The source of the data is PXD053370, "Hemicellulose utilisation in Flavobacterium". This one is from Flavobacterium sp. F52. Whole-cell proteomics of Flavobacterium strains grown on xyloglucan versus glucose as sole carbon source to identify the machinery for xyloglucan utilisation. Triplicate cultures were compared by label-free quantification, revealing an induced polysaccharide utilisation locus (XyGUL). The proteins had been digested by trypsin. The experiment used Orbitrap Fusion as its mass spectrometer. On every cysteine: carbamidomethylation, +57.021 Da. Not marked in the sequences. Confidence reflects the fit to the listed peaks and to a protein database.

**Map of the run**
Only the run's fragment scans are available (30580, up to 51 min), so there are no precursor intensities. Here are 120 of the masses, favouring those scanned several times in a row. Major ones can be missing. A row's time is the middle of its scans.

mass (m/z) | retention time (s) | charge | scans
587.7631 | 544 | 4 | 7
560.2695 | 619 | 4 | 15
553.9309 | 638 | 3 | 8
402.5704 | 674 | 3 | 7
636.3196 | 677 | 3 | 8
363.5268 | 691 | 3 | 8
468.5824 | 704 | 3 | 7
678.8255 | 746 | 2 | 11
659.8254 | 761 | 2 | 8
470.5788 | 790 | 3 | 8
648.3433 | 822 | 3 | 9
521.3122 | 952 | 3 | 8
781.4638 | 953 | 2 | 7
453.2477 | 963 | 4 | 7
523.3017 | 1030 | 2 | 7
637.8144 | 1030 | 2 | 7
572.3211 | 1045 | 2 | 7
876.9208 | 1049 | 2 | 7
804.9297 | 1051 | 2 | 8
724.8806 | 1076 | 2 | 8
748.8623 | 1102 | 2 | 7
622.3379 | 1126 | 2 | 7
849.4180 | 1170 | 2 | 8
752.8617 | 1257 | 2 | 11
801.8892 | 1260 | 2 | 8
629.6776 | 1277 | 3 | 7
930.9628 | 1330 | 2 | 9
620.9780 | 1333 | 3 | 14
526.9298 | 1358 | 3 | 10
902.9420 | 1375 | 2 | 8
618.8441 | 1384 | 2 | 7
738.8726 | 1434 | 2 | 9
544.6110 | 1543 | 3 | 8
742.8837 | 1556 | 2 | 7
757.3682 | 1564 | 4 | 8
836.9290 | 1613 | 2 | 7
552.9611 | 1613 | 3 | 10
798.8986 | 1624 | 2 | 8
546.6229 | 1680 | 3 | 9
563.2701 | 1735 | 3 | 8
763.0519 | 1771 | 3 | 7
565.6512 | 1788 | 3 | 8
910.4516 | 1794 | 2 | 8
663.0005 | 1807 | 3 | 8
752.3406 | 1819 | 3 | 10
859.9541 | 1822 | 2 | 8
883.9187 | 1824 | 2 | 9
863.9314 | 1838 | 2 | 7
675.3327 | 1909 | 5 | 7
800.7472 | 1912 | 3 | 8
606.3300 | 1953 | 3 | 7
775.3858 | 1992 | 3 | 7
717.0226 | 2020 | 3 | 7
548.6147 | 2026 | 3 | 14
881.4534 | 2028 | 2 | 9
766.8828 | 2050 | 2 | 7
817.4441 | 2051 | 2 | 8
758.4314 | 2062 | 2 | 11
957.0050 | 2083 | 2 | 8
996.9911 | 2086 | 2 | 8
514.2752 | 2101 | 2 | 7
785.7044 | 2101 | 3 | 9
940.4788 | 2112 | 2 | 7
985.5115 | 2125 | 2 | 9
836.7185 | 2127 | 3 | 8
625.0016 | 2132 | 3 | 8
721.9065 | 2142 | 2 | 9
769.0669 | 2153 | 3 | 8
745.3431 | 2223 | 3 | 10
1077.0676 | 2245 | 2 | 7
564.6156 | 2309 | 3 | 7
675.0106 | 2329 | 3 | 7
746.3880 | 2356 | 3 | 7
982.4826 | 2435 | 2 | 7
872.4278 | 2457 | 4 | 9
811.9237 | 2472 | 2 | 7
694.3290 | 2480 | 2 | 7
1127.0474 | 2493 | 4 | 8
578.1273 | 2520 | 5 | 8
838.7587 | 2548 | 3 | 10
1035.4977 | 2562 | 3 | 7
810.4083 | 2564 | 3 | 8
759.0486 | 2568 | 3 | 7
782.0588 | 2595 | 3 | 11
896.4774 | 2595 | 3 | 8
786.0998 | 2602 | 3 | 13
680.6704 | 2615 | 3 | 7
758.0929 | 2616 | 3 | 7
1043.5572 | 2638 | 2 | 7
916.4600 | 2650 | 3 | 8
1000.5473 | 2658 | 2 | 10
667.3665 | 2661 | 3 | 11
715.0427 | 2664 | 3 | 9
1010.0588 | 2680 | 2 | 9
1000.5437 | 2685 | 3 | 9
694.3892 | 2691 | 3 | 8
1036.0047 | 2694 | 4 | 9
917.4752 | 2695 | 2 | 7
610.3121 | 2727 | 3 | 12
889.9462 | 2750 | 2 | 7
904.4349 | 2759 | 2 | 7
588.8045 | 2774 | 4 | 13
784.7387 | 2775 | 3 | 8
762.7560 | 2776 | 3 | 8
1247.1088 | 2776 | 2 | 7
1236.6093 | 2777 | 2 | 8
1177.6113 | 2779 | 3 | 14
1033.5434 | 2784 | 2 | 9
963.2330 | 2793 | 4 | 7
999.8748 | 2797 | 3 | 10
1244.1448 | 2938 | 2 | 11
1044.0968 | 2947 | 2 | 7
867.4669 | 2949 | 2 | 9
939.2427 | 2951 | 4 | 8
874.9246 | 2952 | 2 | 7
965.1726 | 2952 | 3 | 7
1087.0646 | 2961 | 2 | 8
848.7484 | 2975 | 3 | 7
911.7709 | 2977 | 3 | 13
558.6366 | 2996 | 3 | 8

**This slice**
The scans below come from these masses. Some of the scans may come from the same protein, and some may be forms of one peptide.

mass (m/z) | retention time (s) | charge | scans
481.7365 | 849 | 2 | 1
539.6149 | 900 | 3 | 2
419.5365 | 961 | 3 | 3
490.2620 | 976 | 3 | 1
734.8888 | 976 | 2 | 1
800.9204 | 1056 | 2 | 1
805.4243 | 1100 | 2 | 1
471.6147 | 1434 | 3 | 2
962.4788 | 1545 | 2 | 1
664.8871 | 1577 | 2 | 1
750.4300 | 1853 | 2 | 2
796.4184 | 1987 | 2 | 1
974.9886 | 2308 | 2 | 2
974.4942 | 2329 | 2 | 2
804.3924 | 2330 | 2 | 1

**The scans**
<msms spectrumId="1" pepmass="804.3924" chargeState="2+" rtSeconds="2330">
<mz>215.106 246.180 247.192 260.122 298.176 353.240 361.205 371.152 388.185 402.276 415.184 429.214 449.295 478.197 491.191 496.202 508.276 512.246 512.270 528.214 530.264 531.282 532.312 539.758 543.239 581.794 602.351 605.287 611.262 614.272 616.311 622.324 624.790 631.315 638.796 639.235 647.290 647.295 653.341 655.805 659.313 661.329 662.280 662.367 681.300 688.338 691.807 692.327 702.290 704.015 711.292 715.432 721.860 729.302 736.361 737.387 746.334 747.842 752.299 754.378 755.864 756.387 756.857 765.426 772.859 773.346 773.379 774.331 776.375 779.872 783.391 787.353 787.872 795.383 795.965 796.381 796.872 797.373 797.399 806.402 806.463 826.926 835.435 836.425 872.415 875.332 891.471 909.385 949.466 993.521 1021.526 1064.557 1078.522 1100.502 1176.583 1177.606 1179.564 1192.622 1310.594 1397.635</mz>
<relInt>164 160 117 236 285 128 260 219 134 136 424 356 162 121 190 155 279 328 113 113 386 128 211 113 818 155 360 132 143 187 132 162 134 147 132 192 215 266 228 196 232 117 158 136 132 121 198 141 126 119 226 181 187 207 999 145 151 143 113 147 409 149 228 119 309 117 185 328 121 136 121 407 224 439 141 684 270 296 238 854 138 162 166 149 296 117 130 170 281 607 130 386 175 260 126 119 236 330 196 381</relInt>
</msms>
Sequences that fit:
1. PLSMTENVNNFDVK (prob. 99%)
Labelled peaks: 736.361 -> y6, 795.383 -> precursor-H2O++, 755.864 -> y13++, 530.264 -> b5, 1397.635 -> y12, 429.214 -> b4, 512.246 -> b5-H2O, 872.415 -> b8, 298.176 -> b3, 949.466 -> y8, 508.276 -> y4, 647.295 -> y11-NH3++, 361.205 -> y3, 1100.502 -> b10, 1179.564 -> y10, 659.313 -> b6, 655.805 -> y11++, 1310.594 -> y11, 491.191 -> int NNFD, 1078.522 -> y9, 835.435 -> y7, 622.324 -> y5, 246.180 -> y2, 631.315 -> a6, 605.287 -> y5-NH3, 773.346 -> b7, 539.758 -> y9++

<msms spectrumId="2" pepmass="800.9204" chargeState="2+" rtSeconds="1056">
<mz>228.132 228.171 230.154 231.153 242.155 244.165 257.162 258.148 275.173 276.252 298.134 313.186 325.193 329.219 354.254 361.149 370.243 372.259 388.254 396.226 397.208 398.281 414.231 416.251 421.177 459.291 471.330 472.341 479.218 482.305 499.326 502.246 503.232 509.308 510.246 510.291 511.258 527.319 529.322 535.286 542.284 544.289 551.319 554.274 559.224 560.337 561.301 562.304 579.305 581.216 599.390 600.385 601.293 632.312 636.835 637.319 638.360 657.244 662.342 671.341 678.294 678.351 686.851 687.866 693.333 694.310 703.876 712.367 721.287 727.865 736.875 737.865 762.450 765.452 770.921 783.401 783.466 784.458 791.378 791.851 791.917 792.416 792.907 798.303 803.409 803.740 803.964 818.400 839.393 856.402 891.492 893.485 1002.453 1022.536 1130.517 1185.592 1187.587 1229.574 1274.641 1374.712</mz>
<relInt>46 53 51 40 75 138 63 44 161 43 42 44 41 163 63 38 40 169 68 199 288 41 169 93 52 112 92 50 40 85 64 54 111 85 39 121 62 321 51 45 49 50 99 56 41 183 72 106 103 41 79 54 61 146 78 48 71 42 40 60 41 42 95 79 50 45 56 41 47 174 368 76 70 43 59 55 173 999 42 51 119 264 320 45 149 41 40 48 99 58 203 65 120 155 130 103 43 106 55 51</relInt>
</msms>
Sequences that fit:
1. KTVSYMEYQVKPK (prob. 99%)
Labelled peaks: 736.875 -> y12++, 792.416 -> precursor-NH3++, 891.492 -> y7, 727.865 -> b12++, 372.259 -> y3, 329.219 -> b3, 1022.536 -> y8, 244.165 -> y2, 1130.517 -> b9, 1002.453 -> b8, 791.917 -> precursor-H2O++, 1229.574 -> b10, 1185.592 -> y9, 579.305 -> b5, 551.319 -> a5, 839.393 -> b7, 416.251 -> b4, 471.330 -> y4, 599.390 -> y5, 561.301 -> b5-H2O, 762.450 -> y6, 388.254 -> a4, 230.154 -> b2, 693.333 -> b6-NH3

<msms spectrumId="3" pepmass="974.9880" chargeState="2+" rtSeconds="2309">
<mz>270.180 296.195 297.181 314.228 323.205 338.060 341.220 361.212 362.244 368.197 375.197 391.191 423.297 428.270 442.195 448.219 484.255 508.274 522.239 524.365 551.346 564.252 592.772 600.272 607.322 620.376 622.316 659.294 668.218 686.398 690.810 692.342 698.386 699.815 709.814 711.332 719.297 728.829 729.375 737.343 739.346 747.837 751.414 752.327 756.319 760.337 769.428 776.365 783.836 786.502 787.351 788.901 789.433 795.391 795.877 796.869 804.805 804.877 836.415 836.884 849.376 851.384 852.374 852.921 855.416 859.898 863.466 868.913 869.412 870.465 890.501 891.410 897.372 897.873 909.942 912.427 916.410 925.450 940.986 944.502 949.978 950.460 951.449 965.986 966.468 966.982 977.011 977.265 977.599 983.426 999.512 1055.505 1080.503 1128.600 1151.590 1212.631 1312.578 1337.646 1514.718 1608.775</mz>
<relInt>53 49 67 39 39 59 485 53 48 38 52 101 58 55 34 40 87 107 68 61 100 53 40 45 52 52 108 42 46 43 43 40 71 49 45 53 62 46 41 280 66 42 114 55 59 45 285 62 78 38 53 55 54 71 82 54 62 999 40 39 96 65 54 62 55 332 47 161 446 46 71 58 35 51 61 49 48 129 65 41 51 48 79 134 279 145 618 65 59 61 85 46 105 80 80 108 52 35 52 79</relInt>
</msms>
Compared with scan 1, the neutral mass is about 341.19 Da heavier. Shared peaks include that scan's y3, y4 and y5.
Sequences that fit:
1. VLQPLSMTENVN(deam)NFDVK (prob. 90%)
2. VLQPLSMTENVNN(deam)FDVK (prob. 10%)
The fragments leave the site open.
Labelled peaks under the best match: 804.877 -> y14++, 341.220 -> b3, 859.898 -> y15-H2O++, 769.428 -> b7, 737.343 -> y6, 966.468 -> precursor-NH3++, 868.913 -> y15++, 965.986 -> precursor-H2O++, 925.450 -> y16++, 751.414 -> b7-H2O, 622.316 -> y5, 1212.631 -> b11, 508.274 -> y4, 551.346 -> b5, 999.512 -> b9, 795.877 -> y14-H2O++, 1608.775 -> y14, 361.212 -> y3, 620.376 -> b6-H2O, 699.815 -> y12++, 950.460 -> y8, 870.465 -> b8, 690.810 -> y12-H2O++, 747.837 -> y13-NH3++, 836.415 -> y7, 323.205 -> b3-H2O

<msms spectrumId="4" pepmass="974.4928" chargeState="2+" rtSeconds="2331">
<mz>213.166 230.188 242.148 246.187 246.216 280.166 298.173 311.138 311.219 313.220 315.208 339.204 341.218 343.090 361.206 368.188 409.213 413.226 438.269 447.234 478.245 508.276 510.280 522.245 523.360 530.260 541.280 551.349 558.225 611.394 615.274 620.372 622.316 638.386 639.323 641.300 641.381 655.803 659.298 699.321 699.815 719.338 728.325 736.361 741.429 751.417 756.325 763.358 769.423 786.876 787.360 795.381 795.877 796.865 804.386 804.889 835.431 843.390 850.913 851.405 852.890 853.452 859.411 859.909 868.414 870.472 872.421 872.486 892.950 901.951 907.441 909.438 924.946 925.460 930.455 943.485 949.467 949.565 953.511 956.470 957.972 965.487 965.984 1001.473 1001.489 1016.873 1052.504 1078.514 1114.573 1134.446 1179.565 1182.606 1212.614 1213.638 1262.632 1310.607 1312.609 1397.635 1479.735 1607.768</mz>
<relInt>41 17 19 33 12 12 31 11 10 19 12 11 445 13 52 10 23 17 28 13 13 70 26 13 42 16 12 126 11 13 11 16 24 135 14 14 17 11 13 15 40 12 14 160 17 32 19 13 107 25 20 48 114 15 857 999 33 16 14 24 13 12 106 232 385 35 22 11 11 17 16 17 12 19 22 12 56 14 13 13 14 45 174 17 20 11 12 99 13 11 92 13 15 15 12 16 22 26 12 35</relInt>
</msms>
Against scan 3, this peptide measures about 0.99 Da lighter. Shared peaks include that scan's b3, b5, b7, b8, b11, y3, y4 and y5. Shifted by that mass, divided by the ion's charge: that scan's y6 to 736.361, y7 to 835.431, y8 to 949.467, y12++ to 699.321, y14 to 1607.768.
Sequences that fit:
1. VLQPLSMTENVNNFDVK (prob. 99%)
Labelled peaks: 804.889 -> y14++ iso1, 804.386 -> y14++, 341.218 -> b3, 868.414 -> y15++, 859.909 -> y15-NH3++, 965.984 -> precursor-NH3++, 736.361 -> y6, 638.386 -> b6, 551.349 -> b5, 795.877 -> y14-NH3++, 769.423 -> b7, 859.411 -> y15-H2O++, 1078.514 -> y9, 1179.565 -> y10, 508.276 -> y4, 949.467 -> y8, 361.206 -> y3, 795.381 -> y14-H2O++, 965.487 -> precursor-H2O++, 523.360 -> a5, 1607.768 -> y14, 870.472 -> b8, 835.431 -> y7, 751.417 -> b7-H2O, 298.173 -> int PLS, 438.269 -> b4, 1397.635 -> y12, 622.316 -> y5, 242.148 -> int LQ, 313.220 -> a3, 741.429 -> a7, 530.260 -> int PLSMT, 620.372 -> b6-H2O, 1310.607 -> y11, 699.321 -> y12++, 1212.614 -> b11, 280.166 -> int PLS-H2O, 924.946 -> y16++, 719.338 -> y6-NH3, 853.452 -> b8-NH3, 655.803 -> y11++, 339.204 -> int LQP

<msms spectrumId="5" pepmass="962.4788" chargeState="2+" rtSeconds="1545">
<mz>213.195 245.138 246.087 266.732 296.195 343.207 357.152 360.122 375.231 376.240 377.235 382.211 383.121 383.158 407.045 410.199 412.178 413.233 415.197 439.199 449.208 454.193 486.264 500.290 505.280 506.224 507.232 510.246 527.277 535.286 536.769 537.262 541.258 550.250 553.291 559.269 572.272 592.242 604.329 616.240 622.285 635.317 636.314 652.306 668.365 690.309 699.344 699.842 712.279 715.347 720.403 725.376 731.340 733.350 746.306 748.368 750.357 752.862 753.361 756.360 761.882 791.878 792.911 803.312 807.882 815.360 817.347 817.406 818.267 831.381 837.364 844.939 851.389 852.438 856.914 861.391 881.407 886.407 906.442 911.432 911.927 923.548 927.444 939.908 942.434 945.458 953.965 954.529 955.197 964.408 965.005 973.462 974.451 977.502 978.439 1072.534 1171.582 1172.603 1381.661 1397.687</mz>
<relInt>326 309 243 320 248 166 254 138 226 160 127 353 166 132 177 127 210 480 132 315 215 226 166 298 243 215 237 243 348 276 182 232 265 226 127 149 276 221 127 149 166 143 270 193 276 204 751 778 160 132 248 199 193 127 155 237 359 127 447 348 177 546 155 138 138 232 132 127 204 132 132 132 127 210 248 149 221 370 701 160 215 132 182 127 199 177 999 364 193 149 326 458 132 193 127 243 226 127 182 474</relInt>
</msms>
Sequences that fit:
1. IVEANPEVVSHNMETVR (prob. 99%)
Labelled peaks: 953.965 -> precursor-NH3++, 699.842 -> y12++ iso1, 699.344 -> y12++, 791.878 -> y14++, 413.233 -> b4, 1397.687 -> y12, 973.462 -> y8, 753.361 -> b7, 886.407 -> y7, 527.277 -> b5, 756.360 -> y13++, 636.314 -> b12-H2O++, 510.246 -> b5-NH3, 1072.534 -> y9, 375.231 -> y3, 1171.582 -> y10, 412.178 -> int EANP, 852.438 -> b8, 725.376 -> a7, 731.340 -> y6-H2O, 536.769 -> y9++, 486.264 -> y4-H2O, 635.317 -> y5

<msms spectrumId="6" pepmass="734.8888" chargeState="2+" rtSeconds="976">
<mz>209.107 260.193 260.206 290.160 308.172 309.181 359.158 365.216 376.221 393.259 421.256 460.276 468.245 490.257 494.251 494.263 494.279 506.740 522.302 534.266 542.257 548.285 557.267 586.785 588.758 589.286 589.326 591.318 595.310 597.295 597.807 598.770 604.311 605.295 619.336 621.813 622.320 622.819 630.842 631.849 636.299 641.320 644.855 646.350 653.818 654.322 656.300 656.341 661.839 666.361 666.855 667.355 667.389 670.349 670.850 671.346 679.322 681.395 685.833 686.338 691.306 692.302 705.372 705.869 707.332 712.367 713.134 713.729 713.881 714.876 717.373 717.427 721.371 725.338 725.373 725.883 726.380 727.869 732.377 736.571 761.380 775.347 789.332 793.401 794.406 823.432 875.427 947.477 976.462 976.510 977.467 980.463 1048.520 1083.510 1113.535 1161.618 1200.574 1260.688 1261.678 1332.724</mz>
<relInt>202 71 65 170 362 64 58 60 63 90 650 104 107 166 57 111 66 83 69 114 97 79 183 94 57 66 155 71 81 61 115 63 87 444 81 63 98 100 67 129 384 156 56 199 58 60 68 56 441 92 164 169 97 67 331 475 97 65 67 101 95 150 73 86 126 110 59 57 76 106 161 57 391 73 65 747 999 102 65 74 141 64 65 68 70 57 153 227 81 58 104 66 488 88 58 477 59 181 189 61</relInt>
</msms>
Sequences that fit:
1. HAVITSVDRDDLK (prob. 70%)
2. HAVITSVDRDDIK (prob. 30%)
I/L variants: identical fragment masses.
Labelled peaks under the best match: 726.380 -> precursor-NH3++, 725.883 -> precursor-H2O++, 421.256 -> b4, 1048.520 -> y9, 1161.618 -> y10, 605.295 -> b11++, 661.839 -> b12++, 308.172 -> b3, 947.477 -> y8, 209.107 -> b2, 646.350 -> y5, 1260.688 -> y11, 290.160 -> b3-H2O, 490.257 -> y4, 761.380 -> y6, 622.819 -> y11-NH3++ iso1, 622.320 -> y11-NH3++, 666.361 -> y12++, 393.259 -> a4, 260.193 -> y2, 591.318 -> b6-H2O, 522.302 -> b5, 630.842 -> y11++, 823.432 -> b8

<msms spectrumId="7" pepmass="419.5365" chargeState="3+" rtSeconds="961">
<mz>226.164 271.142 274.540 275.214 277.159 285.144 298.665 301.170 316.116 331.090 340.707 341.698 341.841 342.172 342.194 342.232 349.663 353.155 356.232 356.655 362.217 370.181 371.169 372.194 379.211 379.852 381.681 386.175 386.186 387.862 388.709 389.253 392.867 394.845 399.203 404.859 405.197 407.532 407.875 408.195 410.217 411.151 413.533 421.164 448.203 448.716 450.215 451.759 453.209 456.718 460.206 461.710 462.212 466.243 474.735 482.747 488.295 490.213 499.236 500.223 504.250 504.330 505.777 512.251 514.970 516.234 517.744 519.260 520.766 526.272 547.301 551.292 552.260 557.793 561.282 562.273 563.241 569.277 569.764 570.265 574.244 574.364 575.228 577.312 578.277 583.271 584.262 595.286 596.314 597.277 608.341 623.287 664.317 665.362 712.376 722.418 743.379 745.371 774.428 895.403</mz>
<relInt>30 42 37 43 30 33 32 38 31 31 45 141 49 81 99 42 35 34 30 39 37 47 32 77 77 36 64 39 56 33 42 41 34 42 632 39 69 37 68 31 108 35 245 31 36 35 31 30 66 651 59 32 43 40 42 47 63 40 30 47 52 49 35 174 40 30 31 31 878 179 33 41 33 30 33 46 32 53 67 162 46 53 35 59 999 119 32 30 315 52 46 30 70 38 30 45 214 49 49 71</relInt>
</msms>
Sequences that fit:
1. TDKDDRFFGR (prob. 99%)
Labelled peaks: 578.277 -> y9++, 520.766 -> y8++, 456.718 -> y7++, 399.203 -> y6++, 413.533 -> precursor-H2O+++, 526.272 -> y4, 512.251 -> y8-NH3++, 341.698 -> y5++, 379.211 -> y3, 895.403 -> y7-NH3, 569.764 -> y9-NH3++, 460.206 -> b4, 569.277 -> y9-H2O++, 665.362 -> y5-NH3, 448.203 -> y7-NH3++, 575.228 -> b5

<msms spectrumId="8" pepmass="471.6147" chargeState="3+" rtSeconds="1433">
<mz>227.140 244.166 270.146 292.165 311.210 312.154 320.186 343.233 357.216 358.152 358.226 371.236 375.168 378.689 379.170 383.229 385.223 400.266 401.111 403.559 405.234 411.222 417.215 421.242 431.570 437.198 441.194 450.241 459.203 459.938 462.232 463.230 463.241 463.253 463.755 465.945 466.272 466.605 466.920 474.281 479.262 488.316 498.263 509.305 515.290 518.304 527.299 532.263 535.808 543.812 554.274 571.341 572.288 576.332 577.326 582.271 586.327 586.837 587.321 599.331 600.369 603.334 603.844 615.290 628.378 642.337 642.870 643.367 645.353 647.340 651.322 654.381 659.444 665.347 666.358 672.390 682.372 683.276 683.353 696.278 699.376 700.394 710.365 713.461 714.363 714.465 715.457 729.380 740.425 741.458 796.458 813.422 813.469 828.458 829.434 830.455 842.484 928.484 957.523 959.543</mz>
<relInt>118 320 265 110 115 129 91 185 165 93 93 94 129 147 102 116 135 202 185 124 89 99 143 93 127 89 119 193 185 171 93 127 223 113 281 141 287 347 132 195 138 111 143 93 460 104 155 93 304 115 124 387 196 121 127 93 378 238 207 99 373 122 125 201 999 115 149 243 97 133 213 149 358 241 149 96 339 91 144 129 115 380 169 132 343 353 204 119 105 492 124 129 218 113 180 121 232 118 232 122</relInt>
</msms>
Sequences that fit:
1. KLTIDEIKEVPK (prob. 99%)
Labelled peaks: 571.341 -> b5, 700.394 -> b6, 586.327 -> y10++, 600.369 -> y5, 682.372 -> b6-H2O, 244.166 -> y2, 535.808 -> b9++, 842.484 -> y7, 957.523 -> y8, 813.469 -> b7, 343.233 -> b3, 527.299 -> b9-NH3++, 642.870 -> y11++, 683.353 -> b6-NH3, 465.945 -> precursor-NH3+++, 479.262 -> y8++, 713.461 -> y6, 577.326 -> y10-H2O++, 796.458 -> b7-NH3, 576.332 -> b10-H2O++, 227.140 -> y2-NH3, 672.390 -> a6

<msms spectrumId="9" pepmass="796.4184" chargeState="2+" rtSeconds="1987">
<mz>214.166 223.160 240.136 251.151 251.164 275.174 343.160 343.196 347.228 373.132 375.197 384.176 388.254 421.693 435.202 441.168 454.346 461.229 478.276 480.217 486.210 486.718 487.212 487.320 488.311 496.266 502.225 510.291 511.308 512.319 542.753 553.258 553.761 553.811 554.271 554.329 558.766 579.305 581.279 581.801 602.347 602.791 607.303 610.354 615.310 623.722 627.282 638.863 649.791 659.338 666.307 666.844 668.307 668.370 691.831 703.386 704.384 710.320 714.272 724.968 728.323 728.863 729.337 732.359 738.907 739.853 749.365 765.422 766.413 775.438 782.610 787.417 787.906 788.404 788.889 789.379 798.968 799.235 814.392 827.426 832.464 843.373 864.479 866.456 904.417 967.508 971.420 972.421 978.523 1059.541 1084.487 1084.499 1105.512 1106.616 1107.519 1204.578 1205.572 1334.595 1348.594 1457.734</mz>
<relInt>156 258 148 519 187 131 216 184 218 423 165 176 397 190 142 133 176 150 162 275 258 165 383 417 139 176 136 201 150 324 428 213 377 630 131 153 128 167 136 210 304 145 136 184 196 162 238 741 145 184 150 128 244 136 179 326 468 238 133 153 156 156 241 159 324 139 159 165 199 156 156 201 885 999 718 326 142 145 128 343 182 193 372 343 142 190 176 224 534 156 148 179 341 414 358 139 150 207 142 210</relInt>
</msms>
Sequences that fit:
1. DAEGIKNVYDVLQK (prob. 99%)
Labelled peaks: 788.404 -> precursor-NH3++ iso1, 787.906 -> precursor-NH3++, 638.863 -> y11++, 553.811 -> y9++, 978.523 -> y8, 373.132 -> b4, 487.320 -> y4, 1106.616 -> y9, 388.254 -> y3, 864.479 -> y7, 827.426 -> b8, 1105.512 -> b10, 703.386 -> y12++, 738.907 -> y13++, 602.347 -> y5, 486.210 -> b5, 553.258 -> b10++, 787.417 -> precursor-H2O++, 610.354 -> y10++, 659.338 -> b12++, 1205.572 -> b11 iso1, 602.791 -> b11++, 1204.578 -> b11, 275.174 -> y2
Likely interfering peptide: HLDNFTNELYSIK (2+, m/z 797.40): 251.151 -> b2, 347.228 -> y3, 480.217 -> b4, 510.291 -> y4, 627.282 -> b5, 866.456 -> y7, 967.508 -> y8, 971.420 -> b8, 1084.499 -> b9, 1334.595 -> b11

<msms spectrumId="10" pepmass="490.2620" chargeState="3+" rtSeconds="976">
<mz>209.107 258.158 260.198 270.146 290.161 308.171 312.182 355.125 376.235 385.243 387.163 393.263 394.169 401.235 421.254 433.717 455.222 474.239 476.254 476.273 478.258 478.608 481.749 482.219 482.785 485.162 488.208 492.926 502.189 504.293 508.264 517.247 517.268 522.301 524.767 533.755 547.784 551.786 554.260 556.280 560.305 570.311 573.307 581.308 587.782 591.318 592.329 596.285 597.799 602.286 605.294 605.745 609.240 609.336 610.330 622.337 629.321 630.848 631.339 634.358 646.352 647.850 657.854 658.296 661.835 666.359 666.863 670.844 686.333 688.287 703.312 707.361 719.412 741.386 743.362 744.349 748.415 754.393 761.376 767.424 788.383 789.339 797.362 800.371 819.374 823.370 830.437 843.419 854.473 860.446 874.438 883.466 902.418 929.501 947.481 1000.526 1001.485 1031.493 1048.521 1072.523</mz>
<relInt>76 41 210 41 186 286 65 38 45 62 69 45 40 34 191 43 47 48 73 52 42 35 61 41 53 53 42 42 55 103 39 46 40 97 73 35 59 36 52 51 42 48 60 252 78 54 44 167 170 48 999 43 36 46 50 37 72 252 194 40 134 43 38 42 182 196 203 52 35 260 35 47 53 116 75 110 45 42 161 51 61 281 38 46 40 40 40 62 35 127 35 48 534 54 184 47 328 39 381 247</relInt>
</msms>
Sequences that fit:
1. HAVITSVDRDDLK (prob. 70%)
2. HAVITSVDRDDIK (prob. 30%)
I/L variants: identical fragment masses.
Labelled peaks under the best match: 605.294 -> b11++, 1048.521 -> y9, 308.171 -> b3, 581.308 -> y10++, 630.848 -> y11++, 260.198 -> y2, 666.863 -> y12++ iso1, 666.359 -> y12++, 421.254 -> b4, 290.161 -> b3-H2O, 947.481 -> y8, 661.835 -> b12++, 596.285 -> b11-H2O++, 761.376 -> y6, 646.352 -> y5, 860.446 -> y7, 744.349 -> y6-NH3, 504.293 -> b5-H2O, 522.301 -> b5, 209.107 -> b2, 743.362 -> y6-H2O, 524.767 -> y9++, 629.321 -> y5-NH3, 387.163 -> int DRD, 385.243 -> int AVIT, 843.419 -> y7-NH3, 481.749 -> b9-NH3++, 547.784 -> b10++, 502.189 -> int DRDD, 591.318 -> b6-H2O, 474.239 -> y8++, 609.336 -> b6, 393.263 -> a4, 1031.493 -> y9-NH3, 657.854 -> y12-NH3++, 622.337 -> y11-NH3++, 401.235 -> int VITS

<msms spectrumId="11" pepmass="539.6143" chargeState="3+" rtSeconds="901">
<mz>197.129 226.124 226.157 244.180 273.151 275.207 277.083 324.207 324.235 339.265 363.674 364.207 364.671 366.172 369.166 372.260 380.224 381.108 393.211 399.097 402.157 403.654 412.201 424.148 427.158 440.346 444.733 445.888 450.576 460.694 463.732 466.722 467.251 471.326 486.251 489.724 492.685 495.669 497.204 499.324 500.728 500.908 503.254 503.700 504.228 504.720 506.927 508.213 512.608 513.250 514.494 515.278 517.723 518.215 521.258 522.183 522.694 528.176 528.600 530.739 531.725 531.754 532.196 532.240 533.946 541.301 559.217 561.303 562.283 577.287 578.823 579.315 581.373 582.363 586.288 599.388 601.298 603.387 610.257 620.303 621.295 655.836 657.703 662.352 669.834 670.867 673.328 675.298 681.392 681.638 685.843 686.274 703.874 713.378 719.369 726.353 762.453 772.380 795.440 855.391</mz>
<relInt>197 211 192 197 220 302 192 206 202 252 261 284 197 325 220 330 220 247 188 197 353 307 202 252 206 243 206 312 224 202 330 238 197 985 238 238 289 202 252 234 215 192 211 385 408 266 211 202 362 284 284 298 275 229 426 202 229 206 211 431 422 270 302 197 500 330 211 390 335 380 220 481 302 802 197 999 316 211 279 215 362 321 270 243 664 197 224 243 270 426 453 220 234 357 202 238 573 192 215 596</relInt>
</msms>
Compared with scan 2, this peptide measures about 15.99 Da heavier. Shared peaks include that scan's b5, y3, y4, y5 and y6. Moved by the same mass: that scan's b7 to 855.391.
Sequences that fit:
1. KTVSYM(ox)EYQVKPK (prob. 99%)
Labelled peaks: 599.388 -> y5, 471.326 -> y4, 582.363 -> y5-NH3, 855.391 -> b7, 762.453 -> y6, 533.946 -> precursor-NH3+++, 579.315 -> b5, 685.843 -> y11-NH3++, 561.303 -> b5-H2O, 562.283 -> b5-NH3, 372.260 -> y3, 601.298 -> y9++, 363.674 -> b6++, 497.204 -> int VSYM(ox), 662.352 -> b6-CH4SO, 726.353 -> b6, 500.728 -> b8-H2O++, 226.157 -> y2-H2O

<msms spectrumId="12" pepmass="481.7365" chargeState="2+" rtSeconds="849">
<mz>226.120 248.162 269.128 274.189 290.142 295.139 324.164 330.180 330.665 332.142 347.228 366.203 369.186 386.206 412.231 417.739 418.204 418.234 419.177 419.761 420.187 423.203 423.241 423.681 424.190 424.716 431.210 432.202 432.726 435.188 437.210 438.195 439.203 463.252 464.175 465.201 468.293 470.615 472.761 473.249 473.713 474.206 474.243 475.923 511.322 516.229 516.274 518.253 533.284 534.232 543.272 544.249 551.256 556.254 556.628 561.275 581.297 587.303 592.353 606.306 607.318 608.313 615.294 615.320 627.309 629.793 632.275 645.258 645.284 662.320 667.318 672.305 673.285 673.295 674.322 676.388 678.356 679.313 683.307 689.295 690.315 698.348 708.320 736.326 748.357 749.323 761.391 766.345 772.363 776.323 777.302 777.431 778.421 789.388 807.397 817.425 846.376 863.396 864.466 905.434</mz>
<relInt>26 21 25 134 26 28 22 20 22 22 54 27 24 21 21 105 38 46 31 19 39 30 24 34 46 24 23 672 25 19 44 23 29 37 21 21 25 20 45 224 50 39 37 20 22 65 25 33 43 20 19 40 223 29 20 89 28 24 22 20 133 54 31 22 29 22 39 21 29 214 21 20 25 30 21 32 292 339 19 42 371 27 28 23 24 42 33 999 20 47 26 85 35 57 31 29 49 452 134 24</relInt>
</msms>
Sequences that fit:
1. VPSQNFDR (prob. 99%)
Labelled peaks: 766.345 -> y6, 432.202 -> y7++, 863.396 -> y7, 679.313 -> y5, 551.256 -> y4, 846.376 -> y7-NH3, 437.210 -> y3, 749.323 -> y6-NH3, 420.187 -> y3-NH3, 290.142 -> y2, 534.232 -> y4-NH3

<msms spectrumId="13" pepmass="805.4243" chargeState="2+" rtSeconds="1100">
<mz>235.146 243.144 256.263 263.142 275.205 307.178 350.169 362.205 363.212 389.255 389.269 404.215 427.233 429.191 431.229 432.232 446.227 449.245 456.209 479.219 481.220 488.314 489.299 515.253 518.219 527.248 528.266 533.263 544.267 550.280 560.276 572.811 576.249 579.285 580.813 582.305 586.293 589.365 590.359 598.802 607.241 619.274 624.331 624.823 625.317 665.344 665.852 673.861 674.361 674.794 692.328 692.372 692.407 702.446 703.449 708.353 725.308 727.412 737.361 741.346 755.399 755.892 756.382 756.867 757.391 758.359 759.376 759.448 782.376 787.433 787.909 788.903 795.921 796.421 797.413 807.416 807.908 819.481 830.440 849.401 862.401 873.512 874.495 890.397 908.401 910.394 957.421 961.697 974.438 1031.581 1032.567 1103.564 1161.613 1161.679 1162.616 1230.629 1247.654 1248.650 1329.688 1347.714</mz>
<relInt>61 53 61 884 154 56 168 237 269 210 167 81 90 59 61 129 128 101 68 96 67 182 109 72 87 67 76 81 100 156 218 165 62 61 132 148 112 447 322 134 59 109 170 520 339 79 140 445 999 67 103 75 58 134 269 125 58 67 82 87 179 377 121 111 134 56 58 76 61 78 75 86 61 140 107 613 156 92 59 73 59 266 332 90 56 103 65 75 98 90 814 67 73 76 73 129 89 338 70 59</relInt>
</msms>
Sequences that fit:
1. VYVSEGTGN(deam)ITVNKK (prob. 95%)
Labelled peaks: 674.361 -> y13++, 263.142 -> b2, 1032.567 -> y10, 624.823 -> y12++, 589.365 -> y5, 755.892 -> y14++, 1248.650 -> y12, 874.495 -> y8, 362.205 -> b3, 560.276 -> b5-H2O, 389.255 -> y3, 488.314 -> y4, 350.169 -> int YVS, 275.205 -> y2, 665.852 -> y13-NH3++, 796.421 -> precursor-H2O++, 702.446 -> y6, 1230.629 -> y12-H2O, 449.245 -> b4, 890.397 -> b9-H2O, 665.344 -> y13-H2O++, 1161.613 -> y11, 1162.616 -> y11 iso1, 1329.688 -> y13-H2O, 235.146 -> a2, 431.229 -> b4-H2O, 1347.714 -> y13, 908.401 -> b9, 243.144 -> int NK

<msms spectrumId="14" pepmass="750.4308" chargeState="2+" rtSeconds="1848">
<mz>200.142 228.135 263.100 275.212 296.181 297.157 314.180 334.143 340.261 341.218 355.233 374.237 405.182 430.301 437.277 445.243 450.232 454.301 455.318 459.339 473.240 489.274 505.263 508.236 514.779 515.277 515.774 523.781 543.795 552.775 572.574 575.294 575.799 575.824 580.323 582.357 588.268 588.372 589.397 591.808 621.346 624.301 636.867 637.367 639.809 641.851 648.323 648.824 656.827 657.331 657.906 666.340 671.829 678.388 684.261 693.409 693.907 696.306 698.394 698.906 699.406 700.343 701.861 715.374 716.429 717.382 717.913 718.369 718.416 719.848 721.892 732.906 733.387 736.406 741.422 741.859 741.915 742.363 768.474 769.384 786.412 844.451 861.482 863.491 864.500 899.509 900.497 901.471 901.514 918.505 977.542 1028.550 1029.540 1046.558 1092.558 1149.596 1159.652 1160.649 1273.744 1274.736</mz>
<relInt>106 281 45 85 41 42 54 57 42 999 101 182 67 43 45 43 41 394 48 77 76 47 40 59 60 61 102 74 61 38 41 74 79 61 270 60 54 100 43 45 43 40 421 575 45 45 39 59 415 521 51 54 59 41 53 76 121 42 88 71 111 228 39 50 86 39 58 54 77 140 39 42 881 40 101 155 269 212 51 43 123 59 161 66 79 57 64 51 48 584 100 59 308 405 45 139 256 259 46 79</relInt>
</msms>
Sequences that fit:
1. NILIQGKPFDINK (prob. 99%)
Labelled peaks: 341.218 -> b3, 733.387 -> y6, 918.505 -> y8, 637.367 -> y11++ iso1, 636.867 -> y11++, 1046.558 -> y9, 454.301 -> b4, 1029.540 -> y9-NH3, 228.135 -> b2, 580.323 -> y10++, 741.915 -> precursor-NH3++, 1160.649 -> y10 iso1, 1159.652 -> y10, 374.237 -> y3, 861.482 -> y7, 693.907 -> y12++ iso1, 200.142 -> a2, 741.422 -> precursor-H2O++, 355.233 -> int LIQ, 693.409 -> y12++, 473.240 -> int PFDI, 523.781 -> y9++, 900.497 -> y8-H2O, 515.277 -> y9-NH3++, 514.779 -> y9-H2O++, 582.357 -> b5, 844.451 -> y7-NH3, 1028.550 -> y9-H2O, 314.180 -> int QGK, 901.471 -> y8-NH3, 715.374 -> y6-H2O, 489.274 -> y4, 263.100 -> int FD, 437.277 -> b4-NH3, 340.261 -> int ILI

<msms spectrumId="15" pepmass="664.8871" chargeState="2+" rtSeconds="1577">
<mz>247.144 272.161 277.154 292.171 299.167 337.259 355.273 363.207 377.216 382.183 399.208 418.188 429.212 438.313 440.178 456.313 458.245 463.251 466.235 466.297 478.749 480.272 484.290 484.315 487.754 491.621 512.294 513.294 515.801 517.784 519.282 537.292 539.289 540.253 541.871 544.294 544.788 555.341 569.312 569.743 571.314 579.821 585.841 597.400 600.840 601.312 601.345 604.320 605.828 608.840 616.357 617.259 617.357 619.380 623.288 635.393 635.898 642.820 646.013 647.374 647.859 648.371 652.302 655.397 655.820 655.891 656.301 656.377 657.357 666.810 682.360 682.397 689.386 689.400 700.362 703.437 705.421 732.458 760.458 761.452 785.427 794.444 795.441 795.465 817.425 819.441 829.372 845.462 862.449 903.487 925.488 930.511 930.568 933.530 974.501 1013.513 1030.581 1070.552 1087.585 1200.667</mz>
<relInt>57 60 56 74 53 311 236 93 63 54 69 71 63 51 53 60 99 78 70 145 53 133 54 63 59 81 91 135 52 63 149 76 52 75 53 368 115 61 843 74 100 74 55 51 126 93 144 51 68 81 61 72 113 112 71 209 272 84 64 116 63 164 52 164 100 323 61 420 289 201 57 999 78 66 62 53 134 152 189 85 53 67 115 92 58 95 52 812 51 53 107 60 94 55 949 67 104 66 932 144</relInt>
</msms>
Sequences that fit:
1. KILEYLGLSHR (prob. 99%)
Labelled peaks: 682.397 -> y6, 974.501 -> y8, 1087.585 -> y9, 569.312 -> y5, 845.462 -> y7, 656.377 -> precursor-NH3++, 544.294 -> y9++, 337.259 -> b3-H2O, 355.273 -> b3, 760.458 -> b6, 732.458 -> a6, 519.282 -> int ILEY, 466.297 -> b4-H2O, 601.345 -> y10++ iso1, 1200.667 -> y10, 600.840 -> y10++, 647.374 -> b5, 619.380 -> a5, 930.568 -> b8, 512.294 -> y4, 399.208 -> y3, 1070.552 -> y9-NH3, 484.315 -> b4, 456.313 -> a4, 487.754 -> y8++, 277.154 -> int YL, 382.183 -> y3-NH3, 478.749 -> y8-H2O++

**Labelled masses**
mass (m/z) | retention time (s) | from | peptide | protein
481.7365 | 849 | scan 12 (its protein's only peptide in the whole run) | VPSQNFDR | DUF4349 domain containing protein (A0A444VWP6) (rests on one peptide)
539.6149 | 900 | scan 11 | KTVSYM(ox)EYQVKPK | -
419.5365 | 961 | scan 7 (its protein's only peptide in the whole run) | TDKDDRFFGR | nuoC (rests on one peptide)
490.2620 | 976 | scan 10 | HAVITSVDRDDLK (I or L uncertain) | lipA
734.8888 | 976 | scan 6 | HAVITSVDRDDLK (I or L uncertain) | lipA
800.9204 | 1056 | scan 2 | KTVSYMEYQVKPK | -
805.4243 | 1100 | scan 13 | VYVSEGTGN(deam)ITVNKK | rpsI
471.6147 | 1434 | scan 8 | KLTIDEIKEVPK | BatE-like protein (A0A444W0I7)
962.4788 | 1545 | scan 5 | IVEANPEVVSHNMETVR | lipA
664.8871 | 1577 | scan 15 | KILEYLGLSHR | -
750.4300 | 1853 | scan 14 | NILIQGKPFDINK | -
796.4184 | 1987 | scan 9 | DAEGIKNVYDVLQK | -
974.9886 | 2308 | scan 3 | VLQPLSMTENVN(deam)NFDVK (site uncertain) | rpsI
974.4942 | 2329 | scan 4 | VLQPLSMTENVNNFDVK | rpsI
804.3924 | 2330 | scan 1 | PLSMTENVNNFDVK | rpsI

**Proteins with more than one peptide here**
- Scans 1, 3, 4 and 13: 3 peptides of Small ribosomal subunit protein uS9 (rpsI, A0A444VUA6, Flavobacterium anhuiense). These scans cover residues 17-31 and 46-62 of its 128 residues.
- Scans 5, 6 and 10: 2 peptides of Lipoyl synthase (lipA, A0AA94EZ32, Flavobacterium columnare). These scans cover residues 106-118 and 158-174 of its 290 residues.